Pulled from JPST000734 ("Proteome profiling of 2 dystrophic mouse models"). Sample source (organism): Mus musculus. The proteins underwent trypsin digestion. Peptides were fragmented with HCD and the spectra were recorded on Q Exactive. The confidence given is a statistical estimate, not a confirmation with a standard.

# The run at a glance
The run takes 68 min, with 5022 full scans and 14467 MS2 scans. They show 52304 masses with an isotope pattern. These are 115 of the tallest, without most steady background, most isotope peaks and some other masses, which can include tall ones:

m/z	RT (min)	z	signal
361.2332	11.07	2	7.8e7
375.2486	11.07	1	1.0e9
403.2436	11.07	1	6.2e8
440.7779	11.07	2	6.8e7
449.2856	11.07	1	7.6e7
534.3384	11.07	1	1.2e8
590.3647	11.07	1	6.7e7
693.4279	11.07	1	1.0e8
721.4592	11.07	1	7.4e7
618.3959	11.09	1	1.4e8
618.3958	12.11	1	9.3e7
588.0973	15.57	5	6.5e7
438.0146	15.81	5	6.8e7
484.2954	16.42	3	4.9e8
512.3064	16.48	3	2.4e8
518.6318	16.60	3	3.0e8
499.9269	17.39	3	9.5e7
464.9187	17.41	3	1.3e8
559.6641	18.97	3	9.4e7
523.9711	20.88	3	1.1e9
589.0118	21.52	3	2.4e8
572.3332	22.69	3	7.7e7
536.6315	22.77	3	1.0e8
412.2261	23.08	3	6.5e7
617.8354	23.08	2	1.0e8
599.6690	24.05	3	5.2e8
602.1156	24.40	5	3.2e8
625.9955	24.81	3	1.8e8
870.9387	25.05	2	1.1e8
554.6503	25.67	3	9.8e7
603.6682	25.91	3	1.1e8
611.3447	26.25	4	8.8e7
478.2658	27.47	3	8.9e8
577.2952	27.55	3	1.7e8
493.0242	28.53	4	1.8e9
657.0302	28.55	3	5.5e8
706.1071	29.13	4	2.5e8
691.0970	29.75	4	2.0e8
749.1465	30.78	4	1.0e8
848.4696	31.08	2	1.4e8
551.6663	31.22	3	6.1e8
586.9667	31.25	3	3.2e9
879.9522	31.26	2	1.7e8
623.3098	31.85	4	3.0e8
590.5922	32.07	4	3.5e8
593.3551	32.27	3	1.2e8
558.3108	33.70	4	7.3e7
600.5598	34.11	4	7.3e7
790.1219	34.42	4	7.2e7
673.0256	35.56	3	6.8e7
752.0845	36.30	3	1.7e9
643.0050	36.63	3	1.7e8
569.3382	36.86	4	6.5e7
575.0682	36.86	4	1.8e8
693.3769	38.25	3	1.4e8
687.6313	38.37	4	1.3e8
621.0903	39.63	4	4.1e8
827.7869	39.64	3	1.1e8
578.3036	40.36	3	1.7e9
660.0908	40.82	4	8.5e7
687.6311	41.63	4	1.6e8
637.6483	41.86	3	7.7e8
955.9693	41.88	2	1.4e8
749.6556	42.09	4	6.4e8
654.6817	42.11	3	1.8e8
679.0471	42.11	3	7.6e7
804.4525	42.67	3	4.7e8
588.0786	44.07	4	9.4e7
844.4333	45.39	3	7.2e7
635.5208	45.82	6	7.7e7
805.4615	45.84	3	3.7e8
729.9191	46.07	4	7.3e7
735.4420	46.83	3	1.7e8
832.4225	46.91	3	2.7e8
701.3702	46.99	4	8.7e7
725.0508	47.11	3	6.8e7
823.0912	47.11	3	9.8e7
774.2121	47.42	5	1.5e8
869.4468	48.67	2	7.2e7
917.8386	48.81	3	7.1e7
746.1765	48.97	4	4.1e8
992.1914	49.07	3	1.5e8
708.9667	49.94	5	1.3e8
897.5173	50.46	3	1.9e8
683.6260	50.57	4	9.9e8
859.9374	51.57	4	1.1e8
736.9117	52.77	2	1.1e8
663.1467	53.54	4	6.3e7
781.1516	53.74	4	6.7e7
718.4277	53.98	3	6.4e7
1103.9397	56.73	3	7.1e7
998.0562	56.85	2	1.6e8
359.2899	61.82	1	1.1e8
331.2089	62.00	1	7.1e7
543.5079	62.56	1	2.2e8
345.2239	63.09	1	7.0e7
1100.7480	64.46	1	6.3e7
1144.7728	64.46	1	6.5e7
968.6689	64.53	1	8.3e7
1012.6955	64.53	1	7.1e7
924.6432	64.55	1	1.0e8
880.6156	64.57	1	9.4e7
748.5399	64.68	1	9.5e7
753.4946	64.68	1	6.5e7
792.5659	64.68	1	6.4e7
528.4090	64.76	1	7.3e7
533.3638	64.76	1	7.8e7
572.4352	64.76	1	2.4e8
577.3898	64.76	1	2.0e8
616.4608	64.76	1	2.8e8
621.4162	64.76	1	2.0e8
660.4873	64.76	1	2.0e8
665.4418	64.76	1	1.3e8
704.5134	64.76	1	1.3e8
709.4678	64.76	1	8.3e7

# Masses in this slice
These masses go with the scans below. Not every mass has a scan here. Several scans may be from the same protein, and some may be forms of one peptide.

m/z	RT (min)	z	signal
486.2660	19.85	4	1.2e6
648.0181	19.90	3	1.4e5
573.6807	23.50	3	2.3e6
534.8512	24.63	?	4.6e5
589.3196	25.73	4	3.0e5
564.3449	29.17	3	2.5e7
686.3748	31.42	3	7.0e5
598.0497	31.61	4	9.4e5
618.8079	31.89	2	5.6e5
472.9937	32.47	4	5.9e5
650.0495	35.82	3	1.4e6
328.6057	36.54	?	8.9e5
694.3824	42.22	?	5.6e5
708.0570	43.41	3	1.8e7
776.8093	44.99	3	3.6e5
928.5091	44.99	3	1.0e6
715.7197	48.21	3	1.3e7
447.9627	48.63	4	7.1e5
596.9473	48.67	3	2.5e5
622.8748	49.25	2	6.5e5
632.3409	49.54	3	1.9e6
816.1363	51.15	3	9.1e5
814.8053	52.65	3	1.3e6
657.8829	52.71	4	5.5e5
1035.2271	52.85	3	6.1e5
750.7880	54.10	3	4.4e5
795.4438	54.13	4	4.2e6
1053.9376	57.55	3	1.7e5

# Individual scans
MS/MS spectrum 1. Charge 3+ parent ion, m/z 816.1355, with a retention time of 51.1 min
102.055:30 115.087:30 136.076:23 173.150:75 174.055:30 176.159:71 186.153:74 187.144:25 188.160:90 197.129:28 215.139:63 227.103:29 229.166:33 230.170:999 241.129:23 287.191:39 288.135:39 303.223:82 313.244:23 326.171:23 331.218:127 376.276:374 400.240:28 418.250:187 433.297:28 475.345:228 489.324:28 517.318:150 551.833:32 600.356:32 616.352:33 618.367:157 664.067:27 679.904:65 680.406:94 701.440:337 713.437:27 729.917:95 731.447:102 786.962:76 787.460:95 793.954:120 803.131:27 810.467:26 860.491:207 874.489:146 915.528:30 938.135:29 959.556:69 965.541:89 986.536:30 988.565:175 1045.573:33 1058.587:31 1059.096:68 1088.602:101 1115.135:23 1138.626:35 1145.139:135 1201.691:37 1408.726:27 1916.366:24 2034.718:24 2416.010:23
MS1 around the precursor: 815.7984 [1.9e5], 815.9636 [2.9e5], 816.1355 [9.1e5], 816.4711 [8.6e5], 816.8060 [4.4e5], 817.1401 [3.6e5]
Explained peaks: 376.276 y_1 +K[+229.1629]; 475.345 y_2 +V; 701.440 y_4 +PE; 988.565 y_6 +PW[+3.9949]; 679.904 y_9++ +LTR; 793.954 y_11++ +VE; 965.541 y_14++ +TLE; 1058.587 y_16++ +SV; 331.218 b_1 +[+229.1629]-T; 418.250 b_2 +S; 517.318 b_3 +V; 618.367 b_4 +T; 731.447 b_5 +L; 860.491 b_6 +E; 959.556 b_7 +V; 1088.602 b_8 +E; 1201.691 b_9 +L; 729.917 b_11++ +TR; 986.536 b_15++; 874.489 y_5-NH3; 400.240 b_2-H2O; 600.356 b_4-H2O; 713.437 b_5-H2O; 303.223 a_1; 489.324 a_3; 810.467 p-NH3+++; 187.144 internal TL-CO; 197.129 internal TL-H2O; 215.139 internal TL; 227.103 internal PE; 288.135 internal PW[+3.9949]; 326.171 internal PEV; 102.055 imm E; 230.170 intact tag; 680.406 y_9++ M+1; 1059.096 y_16++ M+1
Candidate: [+229.1629]-TSVTLEVELTRPW[+3.9949]PEVK[+229.1629]
Probability correct: 90%

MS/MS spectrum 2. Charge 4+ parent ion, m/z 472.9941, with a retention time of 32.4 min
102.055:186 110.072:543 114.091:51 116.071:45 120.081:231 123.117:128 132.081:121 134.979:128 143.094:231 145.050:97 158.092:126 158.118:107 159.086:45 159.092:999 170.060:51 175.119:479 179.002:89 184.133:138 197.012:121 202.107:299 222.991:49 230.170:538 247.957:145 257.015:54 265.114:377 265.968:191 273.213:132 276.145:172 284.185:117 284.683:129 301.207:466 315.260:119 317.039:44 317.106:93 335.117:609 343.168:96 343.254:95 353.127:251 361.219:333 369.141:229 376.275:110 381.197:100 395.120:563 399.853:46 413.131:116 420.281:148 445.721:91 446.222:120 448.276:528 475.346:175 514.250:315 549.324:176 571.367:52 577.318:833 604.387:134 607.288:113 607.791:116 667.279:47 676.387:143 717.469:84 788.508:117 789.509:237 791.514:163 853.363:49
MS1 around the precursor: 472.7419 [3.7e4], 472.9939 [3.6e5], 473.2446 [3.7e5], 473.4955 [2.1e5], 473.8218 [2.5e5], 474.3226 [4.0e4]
Explained peaks: 175.119 y_1 +R; 361.219 y_3 +SV; 381.197 y_6++ +RED; 445.721 y_7++ +E; 514.250 y_8++ +H; 343.168 y_8+++; 607.288 y_9++ +W; 301.207 b_1 +[+229.1629]-A; 448.276 b_2 +F; 577.318 b_3 +E; 676.387 b_4 +V; 158.092 y_1-NH3; 273.213 a_1; 420.281 a_2; 549.324 a_3; 102.055 imm E; 110.072 imm H; 120.081 imm F; 159.092 imm W; 230.170 intact tag; 607.791 y_9++ M+1
Candidate: [+229.1629]-AFEVWHEREDSVR
Probability correct: 99%

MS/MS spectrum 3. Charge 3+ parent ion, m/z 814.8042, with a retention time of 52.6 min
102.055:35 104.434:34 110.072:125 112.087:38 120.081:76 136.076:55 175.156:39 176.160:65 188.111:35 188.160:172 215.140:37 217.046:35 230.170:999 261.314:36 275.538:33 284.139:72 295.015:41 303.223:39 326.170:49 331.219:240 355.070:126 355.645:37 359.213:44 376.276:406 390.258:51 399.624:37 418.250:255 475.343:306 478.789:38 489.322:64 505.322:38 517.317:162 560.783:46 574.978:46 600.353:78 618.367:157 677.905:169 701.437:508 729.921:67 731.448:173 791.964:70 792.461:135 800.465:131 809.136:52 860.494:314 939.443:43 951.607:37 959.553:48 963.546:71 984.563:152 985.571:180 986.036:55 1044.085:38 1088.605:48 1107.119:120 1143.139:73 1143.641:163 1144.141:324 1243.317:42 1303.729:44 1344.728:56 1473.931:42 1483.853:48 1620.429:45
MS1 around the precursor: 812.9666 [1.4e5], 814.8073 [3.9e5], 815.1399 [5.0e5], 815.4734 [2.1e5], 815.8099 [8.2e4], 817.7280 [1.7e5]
Compared with scan 1, the neutral mass is about 3.99 Da lighter. Shared peaks include scan 1's b_5, b_6, b_7, b_8, b_11++, y_1, y_2 and y_4. Shifted by that mass, divided by the ion's charge: scan 1's y_6 to 984.563, y_9++ to 677.905, y_11++ to 791.964, y_14++ to 963.546.
Explained peaks: 376.276 y_1 +K[+229.1629]; 475.343 y_2 +V; 701.437 y_4 +PE; 984.563 y_6 +PW; 677.905 y_9++ +LTR; 1483.853 y_10 +E; 791.964 y_11++ +V; 963.546 y_14++ +TLE; 331.219 b_1 +[+229.1629]-T; 418.250 b_2 +S; 517.317 b_3 +V; 618.367 b_4 +T; 731.448 b_5 +L; 860.494 b_6 +E; 959.553 b_7 +V; 1088.605 b_8 +E; 729.921 b_11++ +LTR; 600.353 b_4-H2O; 303.223 a_1; 390.258 a_2; 489.322 a_3; 809.136 p-NH3+++; 215.140 internal TL; 284.139 internal PW; 326.170 internal PEV; 102.055 imm E; 112.087 imm R-NH3; 230.170 intact tag; 985.571 y_6 M+1
Candidate: [+229.1629]-TSVTLEVELTRPWPEVK[+229.1629]
Probability correct: 99%

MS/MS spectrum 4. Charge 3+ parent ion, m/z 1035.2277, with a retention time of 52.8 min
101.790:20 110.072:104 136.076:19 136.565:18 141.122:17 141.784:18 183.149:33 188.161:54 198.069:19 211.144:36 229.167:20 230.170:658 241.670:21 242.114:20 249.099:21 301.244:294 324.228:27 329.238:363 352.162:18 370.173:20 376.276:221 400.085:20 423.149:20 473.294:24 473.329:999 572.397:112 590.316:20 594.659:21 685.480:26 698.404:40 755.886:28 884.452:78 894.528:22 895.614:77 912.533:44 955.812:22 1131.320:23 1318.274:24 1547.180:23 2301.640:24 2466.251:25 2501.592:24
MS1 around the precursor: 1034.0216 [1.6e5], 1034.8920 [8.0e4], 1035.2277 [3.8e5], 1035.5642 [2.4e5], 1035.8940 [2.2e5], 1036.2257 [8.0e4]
Explained peaks: 376.276 y_1 +K[+229.1629]; 473.329 y_2 +P; 572.397 y_3 +V; 685.480 y_4 +L; 895.614 y_6 +PI; 329.238 b_1 +[+229.1629]-V; 698.404 b_5; 912.533 b_7 +LT; 894.528 b_7-H2O; 301.244 a_1; 183.149 internal PI-CO; 211.144 internal PI; 242.114 internal PGS; 324.228 internal PIL; 370.173 internal PGSQ; 110.072 imm H; 136.076 imm Y; 230.170 intact tag
Candidate: [+229.1629]-VPGSQLTVGYM[+15.9949]EEHGFTEPILVPK[+229.1629] at M+1
Probability correct: 85%
Lower-ranked matches: [+229.1629]-VPGSQLTVGYMEEH[+15.9949]GFTEPILVPK[+229.1629] at M+1 (5%)
The doubt is over which residue is modified.

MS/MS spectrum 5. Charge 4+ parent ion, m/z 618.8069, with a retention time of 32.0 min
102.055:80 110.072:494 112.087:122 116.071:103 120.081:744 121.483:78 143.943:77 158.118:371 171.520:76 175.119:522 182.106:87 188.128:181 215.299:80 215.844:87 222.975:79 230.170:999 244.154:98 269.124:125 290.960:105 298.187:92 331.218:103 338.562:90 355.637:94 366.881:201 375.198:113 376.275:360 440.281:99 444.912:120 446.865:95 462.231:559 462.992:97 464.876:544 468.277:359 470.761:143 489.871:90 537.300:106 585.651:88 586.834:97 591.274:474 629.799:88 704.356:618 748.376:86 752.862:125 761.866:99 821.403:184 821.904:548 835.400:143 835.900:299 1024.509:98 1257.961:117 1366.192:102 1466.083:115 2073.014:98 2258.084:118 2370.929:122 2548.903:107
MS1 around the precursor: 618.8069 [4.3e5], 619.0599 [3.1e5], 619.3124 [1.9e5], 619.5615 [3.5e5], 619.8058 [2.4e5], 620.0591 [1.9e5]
Explained peaks: 175.119 y_1 +R; 375.198 y_3 +AE; 462.231 y_4 +S; 591.274 y_5 +E; 704.356 y_6 +I; 331.218 b_1 +[+229.1629]-T; 468.277 b_2 +H; 761.866 b_11++; 835.400 b_12++ +F; 752.862 b_11-H2O++; 440.281 a_2; 102.055 imm E; 110.072 imm H; 112.087 imm R-NH3; 120.081 imm F; 230.170 intact tag
Candidate: [+229.1629]-THIEQRPD[-18.0106]C[+57.0215]SSFVIESAER
Probability correct: 45%
Lower-ranked matches: [+229.1629]-THIEQRPDC[+57.0215]S[-18.0106]SFVIESAER (15%); [+229.1629]-THIEQRPDC[+57.0215]SS[-18.0106]FVIESAER (15%); [+229.1629]-THIE[-18.0106]QRPDC[+57.0215]SSFVIESAER (10%)
The doubt is over which residue is modified.

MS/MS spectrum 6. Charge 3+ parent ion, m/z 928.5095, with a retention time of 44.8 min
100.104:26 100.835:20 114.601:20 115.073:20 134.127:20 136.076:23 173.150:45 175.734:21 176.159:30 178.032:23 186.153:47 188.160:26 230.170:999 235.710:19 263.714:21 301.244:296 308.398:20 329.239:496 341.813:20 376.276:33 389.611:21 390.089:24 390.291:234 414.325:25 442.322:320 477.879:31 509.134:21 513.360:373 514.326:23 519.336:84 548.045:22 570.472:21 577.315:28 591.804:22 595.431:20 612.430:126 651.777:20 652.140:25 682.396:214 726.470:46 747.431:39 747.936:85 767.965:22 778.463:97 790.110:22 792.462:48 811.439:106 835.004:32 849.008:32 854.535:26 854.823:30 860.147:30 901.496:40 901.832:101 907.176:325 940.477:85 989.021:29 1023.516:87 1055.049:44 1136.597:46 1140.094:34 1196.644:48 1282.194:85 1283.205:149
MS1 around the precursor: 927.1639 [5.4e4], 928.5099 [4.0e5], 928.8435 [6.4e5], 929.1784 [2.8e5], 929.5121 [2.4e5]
Explained peaks: 376.276 y_1 +K[+229.1629]; 519.336 y_2 +E[+14.0157]; 682.396 y_3 +Y; 811.439 y_4 +E; 940.477 y_5 +E; 329.239 b_1 +[+229.1629]-V; 442.322 b_2 +L; 513.360 b_3 +A; 612.430 b_4 +V; 726.470 b_5 +N; 854.535 b_6 +Q; 792.462 b_10++; 849.008 b_11++ +L; 1023.516 y_6-CH4SO; 1136.597 y_7-CH4SO; 591.804 y_7-H2O++; 301.244 a_1; 414.325 a_2; 907.176 p-CH4SO+++; 747.431 internal EK[+229.1629]LM[+15.9949]; 136.076 imm Y; 230.170 intact tag
Candidate: [+229.1629]-VLAVNQENEK[+229.1629]LM[+15.9949]EEYE[+14.0157]K[+229.1629]
Probability correct: 90%

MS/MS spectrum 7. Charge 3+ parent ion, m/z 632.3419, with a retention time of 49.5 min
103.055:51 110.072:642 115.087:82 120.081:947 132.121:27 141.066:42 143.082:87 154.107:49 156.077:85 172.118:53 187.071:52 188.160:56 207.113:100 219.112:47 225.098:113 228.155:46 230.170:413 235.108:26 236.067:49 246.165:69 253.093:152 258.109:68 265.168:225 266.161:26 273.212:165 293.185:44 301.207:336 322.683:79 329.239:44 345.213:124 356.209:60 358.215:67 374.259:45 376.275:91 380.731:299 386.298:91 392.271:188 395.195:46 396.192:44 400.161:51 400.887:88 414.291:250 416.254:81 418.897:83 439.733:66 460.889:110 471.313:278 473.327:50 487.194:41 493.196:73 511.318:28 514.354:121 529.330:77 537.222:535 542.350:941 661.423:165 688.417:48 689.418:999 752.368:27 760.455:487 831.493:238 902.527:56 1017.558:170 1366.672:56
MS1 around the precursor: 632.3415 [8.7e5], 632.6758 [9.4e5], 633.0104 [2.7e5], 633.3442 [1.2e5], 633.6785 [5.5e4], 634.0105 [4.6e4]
Explained peaks: 376.275 y_1 +K[+229.1629]; 529.330 y_2 +H[+15.9949]; 265.168 y_2++; 322.683 y_3++ +D; 439.733 y_5++ +SF; 301.207 b_1 +[+229.1629]-A; 414.291 b_2 +I; 471.313 b_3 +G; 542.350 b_4 +A; 689.418 b_5 +F; 760.455 b_6 +A; 831.493 b_7 +A; 902.527 b_8 +A; 1017.558 b_9 +D; 1366.672 b_12 +SFD; 511.318 y_2-H2O; 273.212 a_1; 386.298 a_2; 514.354 a_4; 661.423 a_5; 115.087 internal AA-CO; 143.082 internal AA; 187.071 internal AD; 207.113 internal SF-CO; 219.112 internal AF; 235.108 internal SF; 258.109 internal AAD; 110.072 imm H; 120.081 imm F; 230.170 intact tag
Candidate: [+229.1629]-AIGAFAAADSFDH[+15.9949]K[+229.1629]
Probability correct: 90%

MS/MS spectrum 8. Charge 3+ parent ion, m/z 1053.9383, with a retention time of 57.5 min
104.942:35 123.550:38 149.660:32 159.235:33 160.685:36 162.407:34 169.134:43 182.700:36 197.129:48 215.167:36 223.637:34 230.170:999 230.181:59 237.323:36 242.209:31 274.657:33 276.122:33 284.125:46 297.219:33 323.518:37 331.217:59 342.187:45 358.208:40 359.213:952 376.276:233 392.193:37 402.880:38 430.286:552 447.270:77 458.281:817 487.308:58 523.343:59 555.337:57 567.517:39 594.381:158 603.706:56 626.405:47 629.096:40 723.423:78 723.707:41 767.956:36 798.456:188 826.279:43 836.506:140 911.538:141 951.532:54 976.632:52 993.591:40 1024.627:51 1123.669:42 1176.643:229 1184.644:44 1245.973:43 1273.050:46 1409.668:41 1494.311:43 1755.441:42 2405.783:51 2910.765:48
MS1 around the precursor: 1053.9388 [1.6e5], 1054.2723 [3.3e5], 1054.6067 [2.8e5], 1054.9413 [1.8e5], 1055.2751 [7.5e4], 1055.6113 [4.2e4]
Explained peaks: no ion series assigned
Candidate: no reliable match

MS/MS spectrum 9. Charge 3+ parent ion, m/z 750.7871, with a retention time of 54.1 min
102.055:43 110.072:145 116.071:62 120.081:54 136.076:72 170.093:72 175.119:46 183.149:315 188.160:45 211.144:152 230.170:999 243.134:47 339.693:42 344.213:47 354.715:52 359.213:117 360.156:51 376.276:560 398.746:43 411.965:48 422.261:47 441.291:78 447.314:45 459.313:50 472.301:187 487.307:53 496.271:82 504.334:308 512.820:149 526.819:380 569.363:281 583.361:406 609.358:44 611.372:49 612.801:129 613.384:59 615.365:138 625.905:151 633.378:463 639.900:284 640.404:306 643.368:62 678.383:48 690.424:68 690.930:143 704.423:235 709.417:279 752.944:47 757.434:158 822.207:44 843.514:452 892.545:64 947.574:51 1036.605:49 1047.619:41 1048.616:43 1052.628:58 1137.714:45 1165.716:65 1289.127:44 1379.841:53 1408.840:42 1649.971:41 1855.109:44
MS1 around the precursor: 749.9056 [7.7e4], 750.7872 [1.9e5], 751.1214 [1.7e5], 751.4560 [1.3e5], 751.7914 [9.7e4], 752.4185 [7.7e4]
Explained peaks: 376.276 y_1 +K[+229.1629]; 504.334 y_2 +Q; 633.378 y_3 +E; 843.514 y_5 +PI; 422.261 y_5++; 359.213 b_1 +[+229.1629]-E; 472.301 b_2 +I; 398.746 b_5++ +RPA; 1052.628 b_7 +LE[+14.0157]; 526.819 b_7++; 1165.716 b_8 +L; 583.361 b_8++; 639.900 b_9++ +L; 704.423 b_10++ +E; 752.944 b_11++ +P; 487.307 y_2-NH3; 615.365 y_3-H2O; 611.372 b_3-NH3; 354.715 b_4-NH3++; 892.545 b_6-NH3; 1137.714 a_8; 183.149 internal PI-CO; 211.144 internal PI; 243.134 internal LE; 102.055 imm E; 230.170 intact tag; 640.404 b_9++ M+1
Candidate: [+229.1629]-EIRPALE[+14.0157]LLEPIEQK[+229.1629]
Probability correct: 90%

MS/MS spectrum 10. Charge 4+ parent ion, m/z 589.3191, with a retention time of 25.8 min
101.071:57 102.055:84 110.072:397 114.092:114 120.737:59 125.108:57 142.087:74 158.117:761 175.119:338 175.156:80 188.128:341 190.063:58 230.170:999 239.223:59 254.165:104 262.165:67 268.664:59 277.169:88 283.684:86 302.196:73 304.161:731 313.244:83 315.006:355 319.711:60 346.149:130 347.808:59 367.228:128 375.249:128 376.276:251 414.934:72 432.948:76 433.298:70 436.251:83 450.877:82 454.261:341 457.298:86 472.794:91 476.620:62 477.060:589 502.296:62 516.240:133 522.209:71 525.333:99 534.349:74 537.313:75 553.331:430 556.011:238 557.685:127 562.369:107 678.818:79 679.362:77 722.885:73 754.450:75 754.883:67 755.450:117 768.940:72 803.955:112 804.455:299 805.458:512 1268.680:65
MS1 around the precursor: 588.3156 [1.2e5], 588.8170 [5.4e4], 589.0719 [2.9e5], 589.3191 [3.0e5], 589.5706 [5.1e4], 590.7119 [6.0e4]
Explained peaks: 175.119 y_1 +R; 304.161 y_2 +E; 516.240 y_4 +PD; 722.885 y_11++; 367.228 b_1 +[+229.1629]-H; 454.261 b_2 +S; 553.331 b_3 +V; 277.169 b_3++; 436.251 b_2-H2O; 525.333 a_3; 101.071 imm Q; 102.055 imm E; 110.072 imm H; 230.170 intact tag
Candidate: [+229.1629]-HSVIQN[+0.9840]GK[+229.1629]ENSAIPDER at M+1
Probability correct: 55%
Lower-ranked matches: none of these (45%)

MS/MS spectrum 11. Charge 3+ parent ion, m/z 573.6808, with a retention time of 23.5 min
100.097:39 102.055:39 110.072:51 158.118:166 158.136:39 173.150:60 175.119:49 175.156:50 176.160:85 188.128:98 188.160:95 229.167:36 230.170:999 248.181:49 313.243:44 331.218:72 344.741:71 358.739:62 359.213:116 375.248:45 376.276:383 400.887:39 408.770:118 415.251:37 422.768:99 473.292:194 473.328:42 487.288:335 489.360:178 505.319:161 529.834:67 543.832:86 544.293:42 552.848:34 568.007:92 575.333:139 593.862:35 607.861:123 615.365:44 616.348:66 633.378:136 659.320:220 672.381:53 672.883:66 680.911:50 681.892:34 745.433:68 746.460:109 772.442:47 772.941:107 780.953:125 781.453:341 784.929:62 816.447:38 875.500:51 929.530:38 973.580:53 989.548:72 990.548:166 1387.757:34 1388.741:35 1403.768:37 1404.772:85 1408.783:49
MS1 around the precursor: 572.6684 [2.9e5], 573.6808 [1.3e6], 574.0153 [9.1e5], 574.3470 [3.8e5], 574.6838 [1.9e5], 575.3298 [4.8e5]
Explained peaks: 376.276 y_1 +K[+229.1629]; 505.319 y_2 +E; 633.378 y_3 +Q; 746.460 y_4 +L; 875.500 y_5 +E; 680.911 y_7++ +K[+229.1629]Q; 359.213 b_1 +[+229.1629]-E; 358.739 b_2++ +K[+229.1629]; 422.768 b_3++ +Q; 973.580 b_4 +E; 487.288 b_4++; 543.832 b_5++ +L; 607.861 b_6++ +Q; 672.381 b_7++ +E; 615.365 y_3-H2O; 616.348 y_3-NH3; 331.218 a_1; 568.007 p-NH3+++; 102.055 imm E; 230.170 intact tag; 672.883 b_7++ M+1
Candidate: [+229.1629]-EK[+229.1629]QELQEK[+229.1629]
Probability correct: 99%

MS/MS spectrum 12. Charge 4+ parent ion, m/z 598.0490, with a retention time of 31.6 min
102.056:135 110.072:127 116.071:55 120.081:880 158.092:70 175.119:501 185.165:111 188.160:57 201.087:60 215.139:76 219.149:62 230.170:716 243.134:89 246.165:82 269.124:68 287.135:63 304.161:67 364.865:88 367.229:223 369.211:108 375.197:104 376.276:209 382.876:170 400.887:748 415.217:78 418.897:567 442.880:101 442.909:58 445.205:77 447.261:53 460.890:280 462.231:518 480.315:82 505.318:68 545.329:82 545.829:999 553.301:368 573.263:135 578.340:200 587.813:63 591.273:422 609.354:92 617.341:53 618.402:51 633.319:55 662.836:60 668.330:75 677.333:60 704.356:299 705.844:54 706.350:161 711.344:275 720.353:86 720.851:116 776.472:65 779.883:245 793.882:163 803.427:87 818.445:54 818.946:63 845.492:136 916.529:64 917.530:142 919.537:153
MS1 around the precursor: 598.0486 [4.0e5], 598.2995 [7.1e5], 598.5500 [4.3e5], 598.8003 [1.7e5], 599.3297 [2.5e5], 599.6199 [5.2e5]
Explained peaks: 175.119 y_1 +R; 304.161 y_2 +E; 375.197 y_3 +A; 462.231 y_4 +S; 591.273 y_5 +E; 704.356 y_6 +I; 803.427 y_7 +V; 367.229 b_1 +[+229.1629]-H; 480.315 b_2 +I; 609.354 b_3 +E; 369.211 b_4++ +Q; 447.261 b_5++ +R; 553.301 b_7++ +PD; 633.319 b_8++ +C[+57.0215]; 720.353 b_10++ +SS; 793.882 b_11++ +F; 158.092 y_1-NH3; 287.135 y_2-NH3; 445.205 y_4-NH3; 573.263 y_5-H2O; 711.344 b_10-H2O++; 201.087 internal AE; 215.139 internal IE-CO; 243.134 internal IE; 102.056 imm E; 110.072 imm H; 120.081 imm F; 230.170 intact tag; 720.851 b_10++ M+1
Candidate: [+229.1629]-HIEQRPDC[+57.0215]SSFVIESAER
Probability correct: 99%

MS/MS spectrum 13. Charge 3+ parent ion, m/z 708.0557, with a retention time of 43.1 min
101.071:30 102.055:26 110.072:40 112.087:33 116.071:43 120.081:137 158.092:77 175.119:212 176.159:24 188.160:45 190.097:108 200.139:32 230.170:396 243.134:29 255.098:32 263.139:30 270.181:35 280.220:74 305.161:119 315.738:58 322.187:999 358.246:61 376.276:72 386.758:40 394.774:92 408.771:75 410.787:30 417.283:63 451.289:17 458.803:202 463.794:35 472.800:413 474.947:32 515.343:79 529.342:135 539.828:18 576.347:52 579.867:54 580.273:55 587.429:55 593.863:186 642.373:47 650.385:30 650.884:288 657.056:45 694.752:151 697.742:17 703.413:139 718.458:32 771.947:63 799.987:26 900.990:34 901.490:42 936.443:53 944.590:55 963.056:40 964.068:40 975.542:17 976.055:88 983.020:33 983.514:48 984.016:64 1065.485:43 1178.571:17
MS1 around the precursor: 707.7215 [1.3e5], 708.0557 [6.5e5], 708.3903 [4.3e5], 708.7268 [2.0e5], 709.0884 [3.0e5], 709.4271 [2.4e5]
Explained peaks: 175.119 y_1 +R; 322.187 y_2 +F; 580.273 y_4 +E[+14.0157]D; 936.443 y_7 +NIE; 1065.485 y_8 +E; 1178.571 y_9 +I; 587.429 b_1 +[+229.1629]-K[+229.1629]; 358.246 b_3++ +AG; 408.771 b_4++ +T; 944.590 b_5 +Q; 472.800 b_5++; 529.342 b_6++ +I; 593.863 b_7++ +E; 650.884 b_8++ +N; 771.947 b_10++ +IE; 900.990 b_12++ +E[+14.0157]D; 158.092 y_1-NH3; 305.161 y_2-NH3; 463.794 b_5-H2O++; 642.373 b_8-NH3++; 243.134 internal IE; 101.071 imm Q; 102.055 imm E; 112.087 imm R-NH3; 120.081 imm F; 230.170 intact tag; 901.490 b_12++ M+1
Candidate: [+229.1629]-K[+229.1629]AGTQIENIEE[+14.0157]DFR
Probability correct: 75%
Lower-ranked matches: [+229.1629]-K[+229.1629]AGTQIENIEED[+14.0157]FR (15%)
The doubt is over which residue is modified.

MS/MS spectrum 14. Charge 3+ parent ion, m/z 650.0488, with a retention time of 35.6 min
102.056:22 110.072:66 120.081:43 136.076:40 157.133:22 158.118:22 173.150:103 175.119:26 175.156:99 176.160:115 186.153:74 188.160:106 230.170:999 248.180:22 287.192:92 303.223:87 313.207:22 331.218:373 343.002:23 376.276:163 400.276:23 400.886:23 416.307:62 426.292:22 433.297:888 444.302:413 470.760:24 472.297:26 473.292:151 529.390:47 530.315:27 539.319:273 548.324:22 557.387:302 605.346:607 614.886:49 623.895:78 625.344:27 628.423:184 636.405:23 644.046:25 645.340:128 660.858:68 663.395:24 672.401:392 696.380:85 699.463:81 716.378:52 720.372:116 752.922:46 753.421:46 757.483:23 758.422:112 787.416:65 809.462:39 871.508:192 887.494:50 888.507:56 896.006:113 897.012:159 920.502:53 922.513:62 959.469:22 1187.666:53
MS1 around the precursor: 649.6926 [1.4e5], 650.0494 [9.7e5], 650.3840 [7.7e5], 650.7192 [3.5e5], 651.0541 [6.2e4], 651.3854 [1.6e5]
Explained peaks: 376.276 y_1 +K[+229.1629]; 433.297 y_2 +G; 548.324 y_3 +D; 605.346 y_4 +G; 720.372 y_5 +D; 539.319 y_6++ +K[+229.1629]; 625.344 y_8++ +GD; 660.858 y_9++ +A; 696.380 y_10++ +A; 752.922 y_11++ +L; 809.462 y_12++ +L; 331.218 b_1 +[+229.1629]-T; 444.302 b_2 +L; 557.387 b_3 +L; 628.423 b_4 +A; 699.463 b_5 +A; 871.508 b_7 +GD; 614.886 b_8++ +K[+229.1629]; 672.401 b_9++ +D; 758.422 b_11++ +GD; 530.315 y_3-H2O; 426.292 b_2-H2O; 663.395 b_9-H2O++; 303.223 a_1; 416.307 a_2; 529.390 a_3; 644.046 p-H2O+++; 473.292 internal DK[+229.1629]; 645.340 internal GDK[+229.1629]D; 230.170 intact tag; 753.421 y_11++ M+1
Candidate: [+229.1629]-TLLAAGDK[+229.1629]DGDGK[+229.1629]
Probability correct: 99%

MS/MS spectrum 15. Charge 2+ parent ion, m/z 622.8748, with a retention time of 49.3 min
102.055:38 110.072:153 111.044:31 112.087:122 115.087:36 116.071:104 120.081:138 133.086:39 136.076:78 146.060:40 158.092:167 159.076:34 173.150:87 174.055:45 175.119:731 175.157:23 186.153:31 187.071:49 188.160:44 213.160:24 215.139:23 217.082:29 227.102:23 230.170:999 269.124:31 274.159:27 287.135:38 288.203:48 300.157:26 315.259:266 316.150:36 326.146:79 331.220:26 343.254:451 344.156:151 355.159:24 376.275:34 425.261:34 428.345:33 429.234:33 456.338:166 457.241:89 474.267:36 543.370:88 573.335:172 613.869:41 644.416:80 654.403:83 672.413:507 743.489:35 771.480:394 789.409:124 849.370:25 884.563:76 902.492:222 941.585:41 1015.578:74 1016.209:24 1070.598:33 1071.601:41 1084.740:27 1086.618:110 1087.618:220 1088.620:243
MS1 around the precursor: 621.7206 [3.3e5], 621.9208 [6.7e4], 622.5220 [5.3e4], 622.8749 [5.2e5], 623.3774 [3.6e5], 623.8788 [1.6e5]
Explained peaks: 175.119 y_1 +R; 474.267 y_4 +IGE; 573.335 y_5 +V; 789.409 y_7 +SE; 902.492 y_8 +I; 343.254 b_1 +[+229.1629]-L; 456.338 b_2 +I; 543.370 b_3 +S; 672.413 b_4 +E; 771.480 b_5 +V; 884.563 b_6 +I; 941.585 b_7 +G; 158.092 y_1-NH3; 287.135 y_2-NH3; 344.156 y_3-NH3; 457.241 y_4-NH3; 654.403 b_4-H2O; 315.259 a_1; 428.345 a_2; 644.416 a_4; 743.489 a_5; 613.869 p-H2O++; 159.076 internal GE-CO; 187.071 internal GE; 213.160 internal VI; 217.082 internal SE; 300.157 internal IGE; 316.150 internal SEV; 429.234 internal ISEV; 102.055 imm E; 112.087 imm R-NH3; 230.170 intact tag
Candidate: [+229.1629]-LISEVIGER
Probability correct: 99%

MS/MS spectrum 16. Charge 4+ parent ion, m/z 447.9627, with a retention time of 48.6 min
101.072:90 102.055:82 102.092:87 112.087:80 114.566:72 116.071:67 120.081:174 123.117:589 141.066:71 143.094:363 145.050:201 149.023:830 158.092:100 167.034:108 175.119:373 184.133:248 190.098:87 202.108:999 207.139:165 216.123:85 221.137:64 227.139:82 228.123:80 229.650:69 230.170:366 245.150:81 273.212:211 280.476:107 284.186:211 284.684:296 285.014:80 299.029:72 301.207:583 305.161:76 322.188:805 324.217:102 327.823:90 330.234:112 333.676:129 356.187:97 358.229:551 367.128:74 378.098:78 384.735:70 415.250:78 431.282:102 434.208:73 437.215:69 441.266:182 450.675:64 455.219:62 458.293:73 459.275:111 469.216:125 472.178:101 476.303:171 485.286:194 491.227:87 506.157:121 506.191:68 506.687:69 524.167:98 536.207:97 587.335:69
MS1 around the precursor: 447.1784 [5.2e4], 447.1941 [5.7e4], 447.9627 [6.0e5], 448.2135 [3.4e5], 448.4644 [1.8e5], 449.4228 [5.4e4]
Explained peaks: 175.119 y_1 +R; 322.188 y_2 +F; 437.215 y_3 +D; 367.128 y_5++ +E[+37.9469]E; 301.207 b_1 +[+229.1629]-A; 358.229 b_2 +G; 459.275 b_3 +T; 587.335 b_4 +Q; 158.092 y_1-NH3; 305.161 y_2-NH3; 472.178 y_7-NH3++; 536.207 y_8-H2O++; 441.266 b_3-H2O; 273.212 a_1; 330.234 a_2; 431.282 a_3; 524.167 internal ENIE[+37.9469]; 101.072 imm Q; 102.055 imm E; 112.087 imm R-NH3; 120.081 imm F; 230.170 intact tag
Candidate: [+229.1629]-AGTQIENIEEDFR with a calcium ion in place of two protons (+37.947 Da) (unlocalised)
Probability correct: 90%

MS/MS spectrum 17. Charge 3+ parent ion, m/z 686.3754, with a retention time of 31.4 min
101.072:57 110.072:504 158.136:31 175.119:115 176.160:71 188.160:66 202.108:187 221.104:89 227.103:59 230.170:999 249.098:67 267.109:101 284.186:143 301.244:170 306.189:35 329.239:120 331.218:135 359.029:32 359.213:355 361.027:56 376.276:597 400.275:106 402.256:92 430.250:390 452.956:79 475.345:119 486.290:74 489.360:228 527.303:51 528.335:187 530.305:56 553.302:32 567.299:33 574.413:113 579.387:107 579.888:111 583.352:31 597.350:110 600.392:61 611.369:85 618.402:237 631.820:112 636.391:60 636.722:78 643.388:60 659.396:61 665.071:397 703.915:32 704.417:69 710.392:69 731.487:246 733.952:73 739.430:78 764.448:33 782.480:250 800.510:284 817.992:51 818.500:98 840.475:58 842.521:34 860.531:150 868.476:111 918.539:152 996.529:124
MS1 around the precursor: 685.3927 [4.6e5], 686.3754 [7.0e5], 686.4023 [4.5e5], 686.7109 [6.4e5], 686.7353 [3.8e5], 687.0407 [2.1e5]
Explained peaks: 376.276 y_1 +K[+229.1629]; 489.360 y_2 +I; 618.402 y_3 +E; 731.487 y_4 +L; 860.531 y_5 +E; 329.239 b_1 +[+229.1629]-V; 400.275 b_2 +A; 528.335 b_3 +Q; 600.392 y_3-H2O; 842.521 y_5-H2O; 611.369 b_4-CH4SO; 739.430 b_5-CH4SO; 868.476 b_6-CH4SO; 996.529 b_7-CH4SO; 301.244 a_1; 101.072 imm Q; 110.072 imm H; 230.170 intact tag
Candidate: [+229.1629]-VAQM[+15.9949]QEQHELEIK[+229.1629]
Probability correct: 99%

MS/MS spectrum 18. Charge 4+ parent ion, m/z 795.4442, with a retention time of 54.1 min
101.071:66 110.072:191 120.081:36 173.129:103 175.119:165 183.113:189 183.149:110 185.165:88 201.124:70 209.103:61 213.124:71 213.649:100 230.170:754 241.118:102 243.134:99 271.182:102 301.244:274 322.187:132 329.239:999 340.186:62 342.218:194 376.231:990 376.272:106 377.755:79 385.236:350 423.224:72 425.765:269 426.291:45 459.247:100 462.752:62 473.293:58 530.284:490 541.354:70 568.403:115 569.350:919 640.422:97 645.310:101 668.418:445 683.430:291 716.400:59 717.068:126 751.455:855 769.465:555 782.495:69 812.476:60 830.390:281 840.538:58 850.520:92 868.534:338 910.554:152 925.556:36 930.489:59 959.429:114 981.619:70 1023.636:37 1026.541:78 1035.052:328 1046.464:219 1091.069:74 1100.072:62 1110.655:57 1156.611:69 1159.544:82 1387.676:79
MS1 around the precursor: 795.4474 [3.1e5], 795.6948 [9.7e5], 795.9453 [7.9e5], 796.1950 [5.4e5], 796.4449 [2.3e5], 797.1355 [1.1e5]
Explained peaks: 175.119 y_1 +R; 322.187 y_2 +F; 459.247 y_3 +H; 530.284 y_4 +A; 645.310 y_5 +D; 830.390 y_7 +GQ; 959.429 y_8 +E; 1046.464 y_9 +S; 1159.544 y_10 +L; 1035.052 y_16++; 329.239 b_1 +[+229.1629]-V; 426.291 b_2 +P; 569.350 b_3 +E[+14.0157]; 668.418 b_4 +V; 769.465 b_5 +T; 868.534 b_6 +V; 981.619 b_7 +L; 1110.655 b_8 +E; 1026.541 y_16-NH3++; 1091.069 y_17-NH3++; 751.455 b_5-H2O; 850.520 b_6-H2O; 301.244 a_1; 541.354 a_3; 640.422 a_4; 840.538 a_6; 173.129 internal VT-CO; 183.113 internal VT-H2O; 201.124 internal VT; 209.103 internal AH; 213.124 internal PE[+14.0157]-CO; 241.118 internal PE[+14.0157]; 243.134 internal E[+14.0157]V; 340.186 internal PE[+14.0157]V; 473.293 internal K[+229.1629]D; 568.403 internal PLK[+229.1629]; 683.430 internal PLK[+229.1629]D; 782.495 internal PLK[+229.1629]DV; 910.554 internal PLK[+229.1629]DVQ; 101.071 imm Q; 110.072 imm H; 120.081 imm F; 230.170 intact tag
Candidate: [+229.1629]-VPE[+14.0157]VTVLEPLK[+229.1629]DVQLSEGQDAHFR
Probability correct: 90%

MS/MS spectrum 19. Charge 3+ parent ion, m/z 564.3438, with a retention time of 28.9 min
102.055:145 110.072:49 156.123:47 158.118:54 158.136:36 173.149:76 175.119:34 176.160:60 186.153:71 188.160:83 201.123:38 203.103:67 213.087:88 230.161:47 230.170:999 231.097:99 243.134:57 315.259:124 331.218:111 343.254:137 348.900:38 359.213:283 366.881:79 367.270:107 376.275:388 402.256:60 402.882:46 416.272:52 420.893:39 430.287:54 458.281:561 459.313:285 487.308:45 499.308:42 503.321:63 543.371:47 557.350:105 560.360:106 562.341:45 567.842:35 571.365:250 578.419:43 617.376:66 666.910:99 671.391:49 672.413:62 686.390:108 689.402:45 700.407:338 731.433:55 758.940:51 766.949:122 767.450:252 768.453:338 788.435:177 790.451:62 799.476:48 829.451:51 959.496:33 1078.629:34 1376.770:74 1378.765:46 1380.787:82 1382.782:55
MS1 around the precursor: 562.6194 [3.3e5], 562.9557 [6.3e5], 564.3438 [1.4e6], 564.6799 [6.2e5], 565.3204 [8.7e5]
Explained peaks: 376.275 y_1 +K[+229.1629]; 367.270 y_2++ +K[+229.1629]; 503.321 y_4++ +E[+14.0157]E; 567.842 y_5++ +E; 617.376 y_6++ +V; 666.910 y_7++ +V; 359.213 b_1 +[+229.1629]-E; 458.281 b_2 +V; 557.350 b_3 +V; 686.390 b_4 +E; 829.451 b_5 +E[+14.0157]; 331.218 a_1; 430.287 a_2; 102.055 imm E; 230.170 intact tag
Candidate: [+229.1629]-EVVEE[+14.0157]EK[+229.1629]K[+229.1629]
Probability correct: 70%
Lower-ranked matches: [+229.1629]-EVVE[+14.0157]EEK[+229.1629]K[+229.1629] (15%); none of these (15%)
The doubt is over which residue is modified.

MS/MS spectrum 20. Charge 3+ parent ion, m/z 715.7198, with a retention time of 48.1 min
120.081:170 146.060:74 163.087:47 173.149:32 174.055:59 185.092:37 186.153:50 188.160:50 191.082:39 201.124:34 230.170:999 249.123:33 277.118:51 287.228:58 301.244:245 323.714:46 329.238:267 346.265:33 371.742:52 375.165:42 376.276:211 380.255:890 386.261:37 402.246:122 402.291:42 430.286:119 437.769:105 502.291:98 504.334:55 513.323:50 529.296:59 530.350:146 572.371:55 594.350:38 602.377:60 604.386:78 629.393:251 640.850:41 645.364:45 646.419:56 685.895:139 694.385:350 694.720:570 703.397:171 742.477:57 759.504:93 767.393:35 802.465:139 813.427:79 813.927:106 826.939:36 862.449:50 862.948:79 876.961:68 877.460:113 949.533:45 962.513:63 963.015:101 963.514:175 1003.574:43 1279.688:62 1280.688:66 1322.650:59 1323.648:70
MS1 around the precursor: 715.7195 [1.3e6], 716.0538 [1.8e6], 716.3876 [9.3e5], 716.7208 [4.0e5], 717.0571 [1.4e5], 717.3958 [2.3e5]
Explained peaks: 376.276 y_1 +K[+229.1629]; 646.419 y_4 +GGR; 323.714 y_4++; 759.504 y_5 +I; 380.255 y_5++; 437.769 y_6++ +D; 1003.574 y_7 +E; 502.291 y_7++; 1279.688 y_9 +FE; 329.238 b_1 +[+229.1629]-V; 430.286 b_2 +T; 767.393 b_4 +M[+15.9949]W[+3.9949]; 572.371 y_3-NH3; 629.393 y_4-NH3; 742.477 y_5-NH3; 371.742 y_5-NH3++; 513.323 b_3-CH4SO; 703.397 b_4-CH4SO; 802.465 b_5-CH4SO; 949.533 b_6-CH4SO; 1322.650 b_9-CH4SO; 301.244 a_1; 402.291 a_2; 694.385 p-CH4SO+++; 120.081 imm F; 230.170 intact tag; 694.720 p-CH4SO+++ M+1; 1280.688 y_9 M+1; 1323.648 b_9-CH4SO M+1
Candidate: [+229.1629]-VTM[+15.9949]W[+3.9949]VFEEDIGGRK[+229.1629]
Probability correct: 90%

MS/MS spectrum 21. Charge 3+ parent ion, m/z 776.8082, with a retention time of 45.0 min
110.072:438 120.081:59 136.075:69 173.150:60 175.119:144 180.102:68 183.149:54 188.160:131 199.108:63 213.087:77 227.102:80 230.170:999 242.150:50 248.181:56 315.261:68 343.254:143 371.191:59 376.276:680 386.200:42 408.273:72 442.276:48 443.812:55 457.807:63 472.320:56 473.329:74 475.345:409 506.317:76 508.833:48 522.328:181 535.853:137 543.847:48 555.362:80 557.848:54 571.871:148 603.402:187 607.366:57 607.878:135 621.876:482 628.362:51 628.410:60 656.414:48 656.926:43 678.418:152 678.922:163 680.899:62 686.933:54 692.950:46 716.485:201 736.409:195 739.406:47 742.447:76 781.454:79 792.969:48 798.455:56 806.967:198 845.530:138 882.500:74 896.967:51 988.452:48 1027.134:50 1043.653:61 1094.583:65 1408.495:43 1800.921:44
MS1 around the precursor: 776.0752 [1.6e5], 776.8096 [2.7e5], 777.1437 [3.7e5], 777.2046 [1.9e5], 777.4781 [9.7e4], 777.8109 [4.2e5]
Explained peaks: 376.276 y_1 +K[+229.1629]; 475.345 y_2 +V; 603.402 y_3 +Q; 716.485 y_4 +L; 845.530 y_5 +E; 408.273 b_2++ +[+229.1629]-K[+100.0160]K[+229.1629]; 457.807 b_3++ +V; 1043.653 b_4 +E; 522.328 b_4++; 557.848 b_5++ +A; 621.876 b_6++ +Q; 678.418 b_7++ +L; 742.447 b_8++ +Q; 806.967 b_9++ +E; 798.455 b_9-NH3++; 242.150 internal QL; 371.191 internal LQE; 230.170 intact tag; 678.922 b_7++ M+1
Candidate: [+229.1629]-K[+100.0160]K[+229.1629]VEAQLQELQVK[+229.1629]
Probability correct: 90%

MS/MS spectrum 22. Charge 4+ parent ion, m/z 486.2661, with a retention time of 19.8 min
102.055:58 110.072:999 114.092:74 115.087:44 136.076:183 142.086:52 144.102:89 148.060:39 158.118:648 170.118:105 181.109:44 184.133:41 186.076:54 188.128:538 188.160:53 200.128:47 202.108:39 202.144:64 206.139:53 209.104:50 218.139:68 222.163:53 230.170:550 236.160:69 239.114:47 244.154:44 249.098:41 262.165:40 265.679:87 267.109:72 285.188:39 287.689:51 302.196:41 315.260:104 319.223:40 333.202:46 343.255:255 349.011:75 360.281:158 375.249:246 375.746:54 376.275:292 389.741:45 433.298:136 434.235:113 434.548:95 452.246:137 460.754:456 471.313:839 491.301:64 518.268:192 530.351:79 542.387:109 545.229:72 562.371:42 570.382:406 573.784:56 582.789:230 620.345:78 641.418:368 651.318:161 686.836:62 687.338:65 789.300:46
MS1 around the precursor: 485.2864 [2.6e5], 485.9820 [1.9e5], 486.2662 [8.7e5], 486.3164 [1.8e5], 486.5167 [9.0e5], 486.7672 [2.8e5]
Explained peaks: 376.275 y_1 +K[+229.1629]; 491.301 y_2 +D; 620.345 y_3 +E; 460.754 y_6++ +SGR; 518.268 y_7++ +D; 582.789 y_8++ +E; 651.318 y_9++ +H; 434.548 y_9+++; 686.836 y_10++ +A; 343.255 b_1 +[+229.1629]-I; 471.313 b_2 +Q; 570.382 b_3 +V; 641.418 b_4 +A; 389.741 b_5++ +H; 573.784 y_8-H2O++; 315.260 a_1; 542.387 a_3; 181.109 internal AH-CO; 209.104 internal AH; 239.114 internal HE-CO; 249.098 internal HE-H2O; 267.109 internal HE; 102.055 imm E; 110.072 imm H; 230.170 intact tag; 687.338 y_10++ M+1
Candidate: [+229.1629]-IQVAHEDSGREDK[+229.1629]
Probability correct: 99%

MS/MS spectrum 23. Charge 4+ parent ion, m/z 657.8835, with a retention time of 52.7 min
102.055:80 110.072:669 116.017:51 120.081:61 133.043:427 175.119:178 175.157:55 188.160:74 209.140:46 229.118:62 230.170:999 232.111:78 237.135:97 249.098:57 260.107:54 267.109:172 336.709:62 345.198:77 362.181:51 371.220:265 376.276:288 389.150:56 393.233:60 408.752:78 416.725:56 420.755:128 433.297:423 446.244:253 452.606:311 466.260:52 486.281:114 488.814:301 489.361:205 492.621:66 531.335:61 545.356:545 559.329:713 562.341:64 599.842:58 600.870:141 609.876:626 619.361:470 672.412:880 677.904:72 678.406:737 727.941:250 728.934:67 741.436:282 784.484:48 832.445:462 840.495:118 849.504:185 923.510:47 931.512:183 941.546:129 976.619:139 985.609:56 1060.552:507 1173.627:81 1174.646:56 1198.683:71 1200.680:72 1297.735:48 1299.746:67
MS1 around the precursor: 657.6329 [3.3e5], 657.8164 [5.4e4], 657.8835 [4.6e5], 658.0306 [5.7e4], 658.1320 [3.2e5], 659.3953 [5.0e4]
Explained peaks: 376.276 y_1 +K[+229.1629]; 433.297 y_2 +G; 562.341 y_3 +E; 619.361 y_4 +G; 976.619 y_5 +K[+229.1629]; 488.814 y_5++; 545.356 y_6++ +L; 609.876 y_7++ +E; 678.406 y_8++ +H; 452.606 y_8+++; 727.941 y_9++ +V; 784.484 y_10++ +I; 345.198 b_1 +[+229.1629]-D; 446.244 b_2 +T; 559.329 b_3 +L; 672.412 b_4 +L; 832.445 b_5 +C[+57.0215]; 931.512 b_6 +V; 1060.552 b_7 +E; 600.870 y_7-H2O++; 840.495 y_11-NH3++; 531.335 a_3; 209.140 internal VH-CO; 229.118 internal VE; 232.111 internal C[+57.0215]V-CO; 237.135 internal VH; 249.098 internal HE-H2O; 260.107 internal C[+57.0215]V; 267.109 internal HE; 389.150 internal C[+57.0215]VE; 102.055 imm E; 110.072 imm H; 133.043 imm C(cam); 230.170 intact tag
Candidate: [+229.1629]-DTLLC[+57.0215]VEIVHELK[+229.1629]GEGK[+229.1629] at M+1
Probability correct: 99%

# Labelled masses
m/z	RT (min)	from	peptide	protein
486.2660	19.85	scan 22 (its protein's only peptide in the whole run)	[+229.1629]-IQVAHEDSGREDK[+229.1629]	Cul7 (rests on one peptide)
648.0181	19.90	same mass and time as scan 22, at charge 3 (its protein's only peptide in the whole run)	[+229.1629]-IQVAHEDSGREDK[+229.1629]	Cul7 (rests on one peptide)
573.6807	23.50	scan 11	[+229.1629]-EK[+229.1629]QELQEK[+229.1629]	Myo18a
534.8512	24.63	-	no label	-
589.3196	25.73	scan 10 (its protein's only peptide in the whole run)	[+229.1629]-HSVIQN[+0.9840]GK[+229.1629]ENSAIPDER at M+1 (uncertain)	Mark3, if the peptide is right (rests on one peptide)
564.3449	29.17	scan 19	[+229.1629]-EVVEE[+14.0157]EK[+229.1629]K[+229.1629] (site uncertain)	Mybpc2
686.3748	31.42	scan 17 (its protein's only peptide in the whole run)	[+229.1629]-VAQM[+15.9949]QEQHELEIK[+229.1629]	Cep131 (rests on one peptide)
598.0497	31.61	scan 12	[+229.1629]-HIEQRPDC[+57.0215]SSFVIESAER	Mybpc2
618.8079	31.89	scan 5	[+229.1629]-THIEQRPD[-18.0106]C[+57.0215]SSFVIESAER (site uncertain)	Mybpc2
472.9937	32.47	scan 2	[+229.1629]-AFEVWHEREDSVR	Obscn
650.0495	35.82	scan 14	[+229.1629]-TLLAAGDK[+229.1629]DGDGK[+229.1629]	Pvalb
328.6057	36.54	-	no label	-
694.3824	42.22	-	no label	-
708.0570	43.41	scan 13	[+229.1629]-K[+229.1629]AGTQIENIEE[+14.0157]DFR (site uncertain)	Actn3 (or a close relative)
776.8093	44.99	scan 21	[+229.1629]-K[+100.0160]K[+229.1629]VEAQLQELQVK[+229.1629]	Myh9
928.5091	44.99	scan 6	[+229.1629]-VLAVNQENEK[+229.1629]LM[+15.9949]EEYE[+14.0157]K[+229.1629]	Actn3
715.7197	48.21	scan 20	[+229.1629]-VTM[+15.9949]W[+3.9949]VFEEDIGGRK[+229.1629]	Gpd1
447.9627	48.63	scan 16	[+229.1629]-AGTQIENIEEDFR with a calcium ion in place of two protons (+37.947 Da); the site is not settled	Actn3 (or a close relative)
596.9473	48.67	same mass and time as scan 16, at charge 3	[+229.1629]-AGTQIENIEEDFR and a calcium ion in place of two protons (+37.947 Da), position not fixed by the fragments	Actn3 (or a close relative)
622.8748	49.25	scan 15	[+229.1629]-LISEVIGER	Gpd1
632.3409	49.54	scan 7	[+229.1629]-AIGAFAAADSFDH[+15.9949]K[+229.1629]	Pvalb
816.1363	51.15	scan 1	[+229.1629]-TSVTLEVELTRPW[+3.9949]PEVK[+229.1629]	Obscn
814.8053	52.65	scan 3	[+229.1629]-TSVTLEVELTRPWPEVK[+229.1629]	Obscn
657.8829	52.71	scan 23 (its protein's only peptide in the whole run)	[+229.1629]-DTLLC[+57.0215]VEIVHELK[+229.1629]GEGK[+229.1629] at M+1	Cmtr1 (rests on one peptide)
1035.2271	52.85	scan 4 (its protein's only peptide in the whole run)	[+229.1629]-VPGSQLTVGYM[+15.9949]EEHGFTEPILVPK[+229.1629] at M+1 (site uncertain)	Phf2 (rests on one peptide)
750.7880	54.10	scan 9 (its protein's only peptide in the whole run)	[+229.1629]-EIRPALE[+14.0157]LLEPIEQK[+229.1629]	Gdi2 (rests on one peptide)
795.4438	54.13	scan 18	[+229.1629]-VPE[+14.0157]VTVLEPLK[+229.1629]DVQLSEGQDAHFR	Obscn
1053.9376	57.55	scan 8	no label	-

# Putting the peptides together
- Scans 1, 2, 3 and 18: 3 peptides of Obscurin (Obscn, A2AAJ9). These scans cover residues 2436-2452, 5193-5216 and 6917-6929 of its 8886 residues.
- Scans 5, 12 and 19: 3 peptides of Myosin-binding protein C, fast-type (Mybpc2, Q5XKE0). These scans cover residues 188-195 and 587-605 of its 1136 residues.
- Scans 6, 13 and 16: 3 peptides of Alpha-actinin-3 (Actn3, O88990). These scans cover residues 60-73 and 278-294 of its 900 residues. 2 of the peptides could also come from a close relative.
- Scans 7 and 14: 2 peptides of Parvalbumin alpha (Pvalb, P32848). These scans cover residues 15-28 and 85-97 of its 110 residues.
- Scans 15 and 20: 2 peptides of Glycerol-3-phosphate dehydrogenase [NAD(+)], cytoplasmic (Gpd1, P13707). These scans cover residues 36-49 and 131-139 of its 349 residues.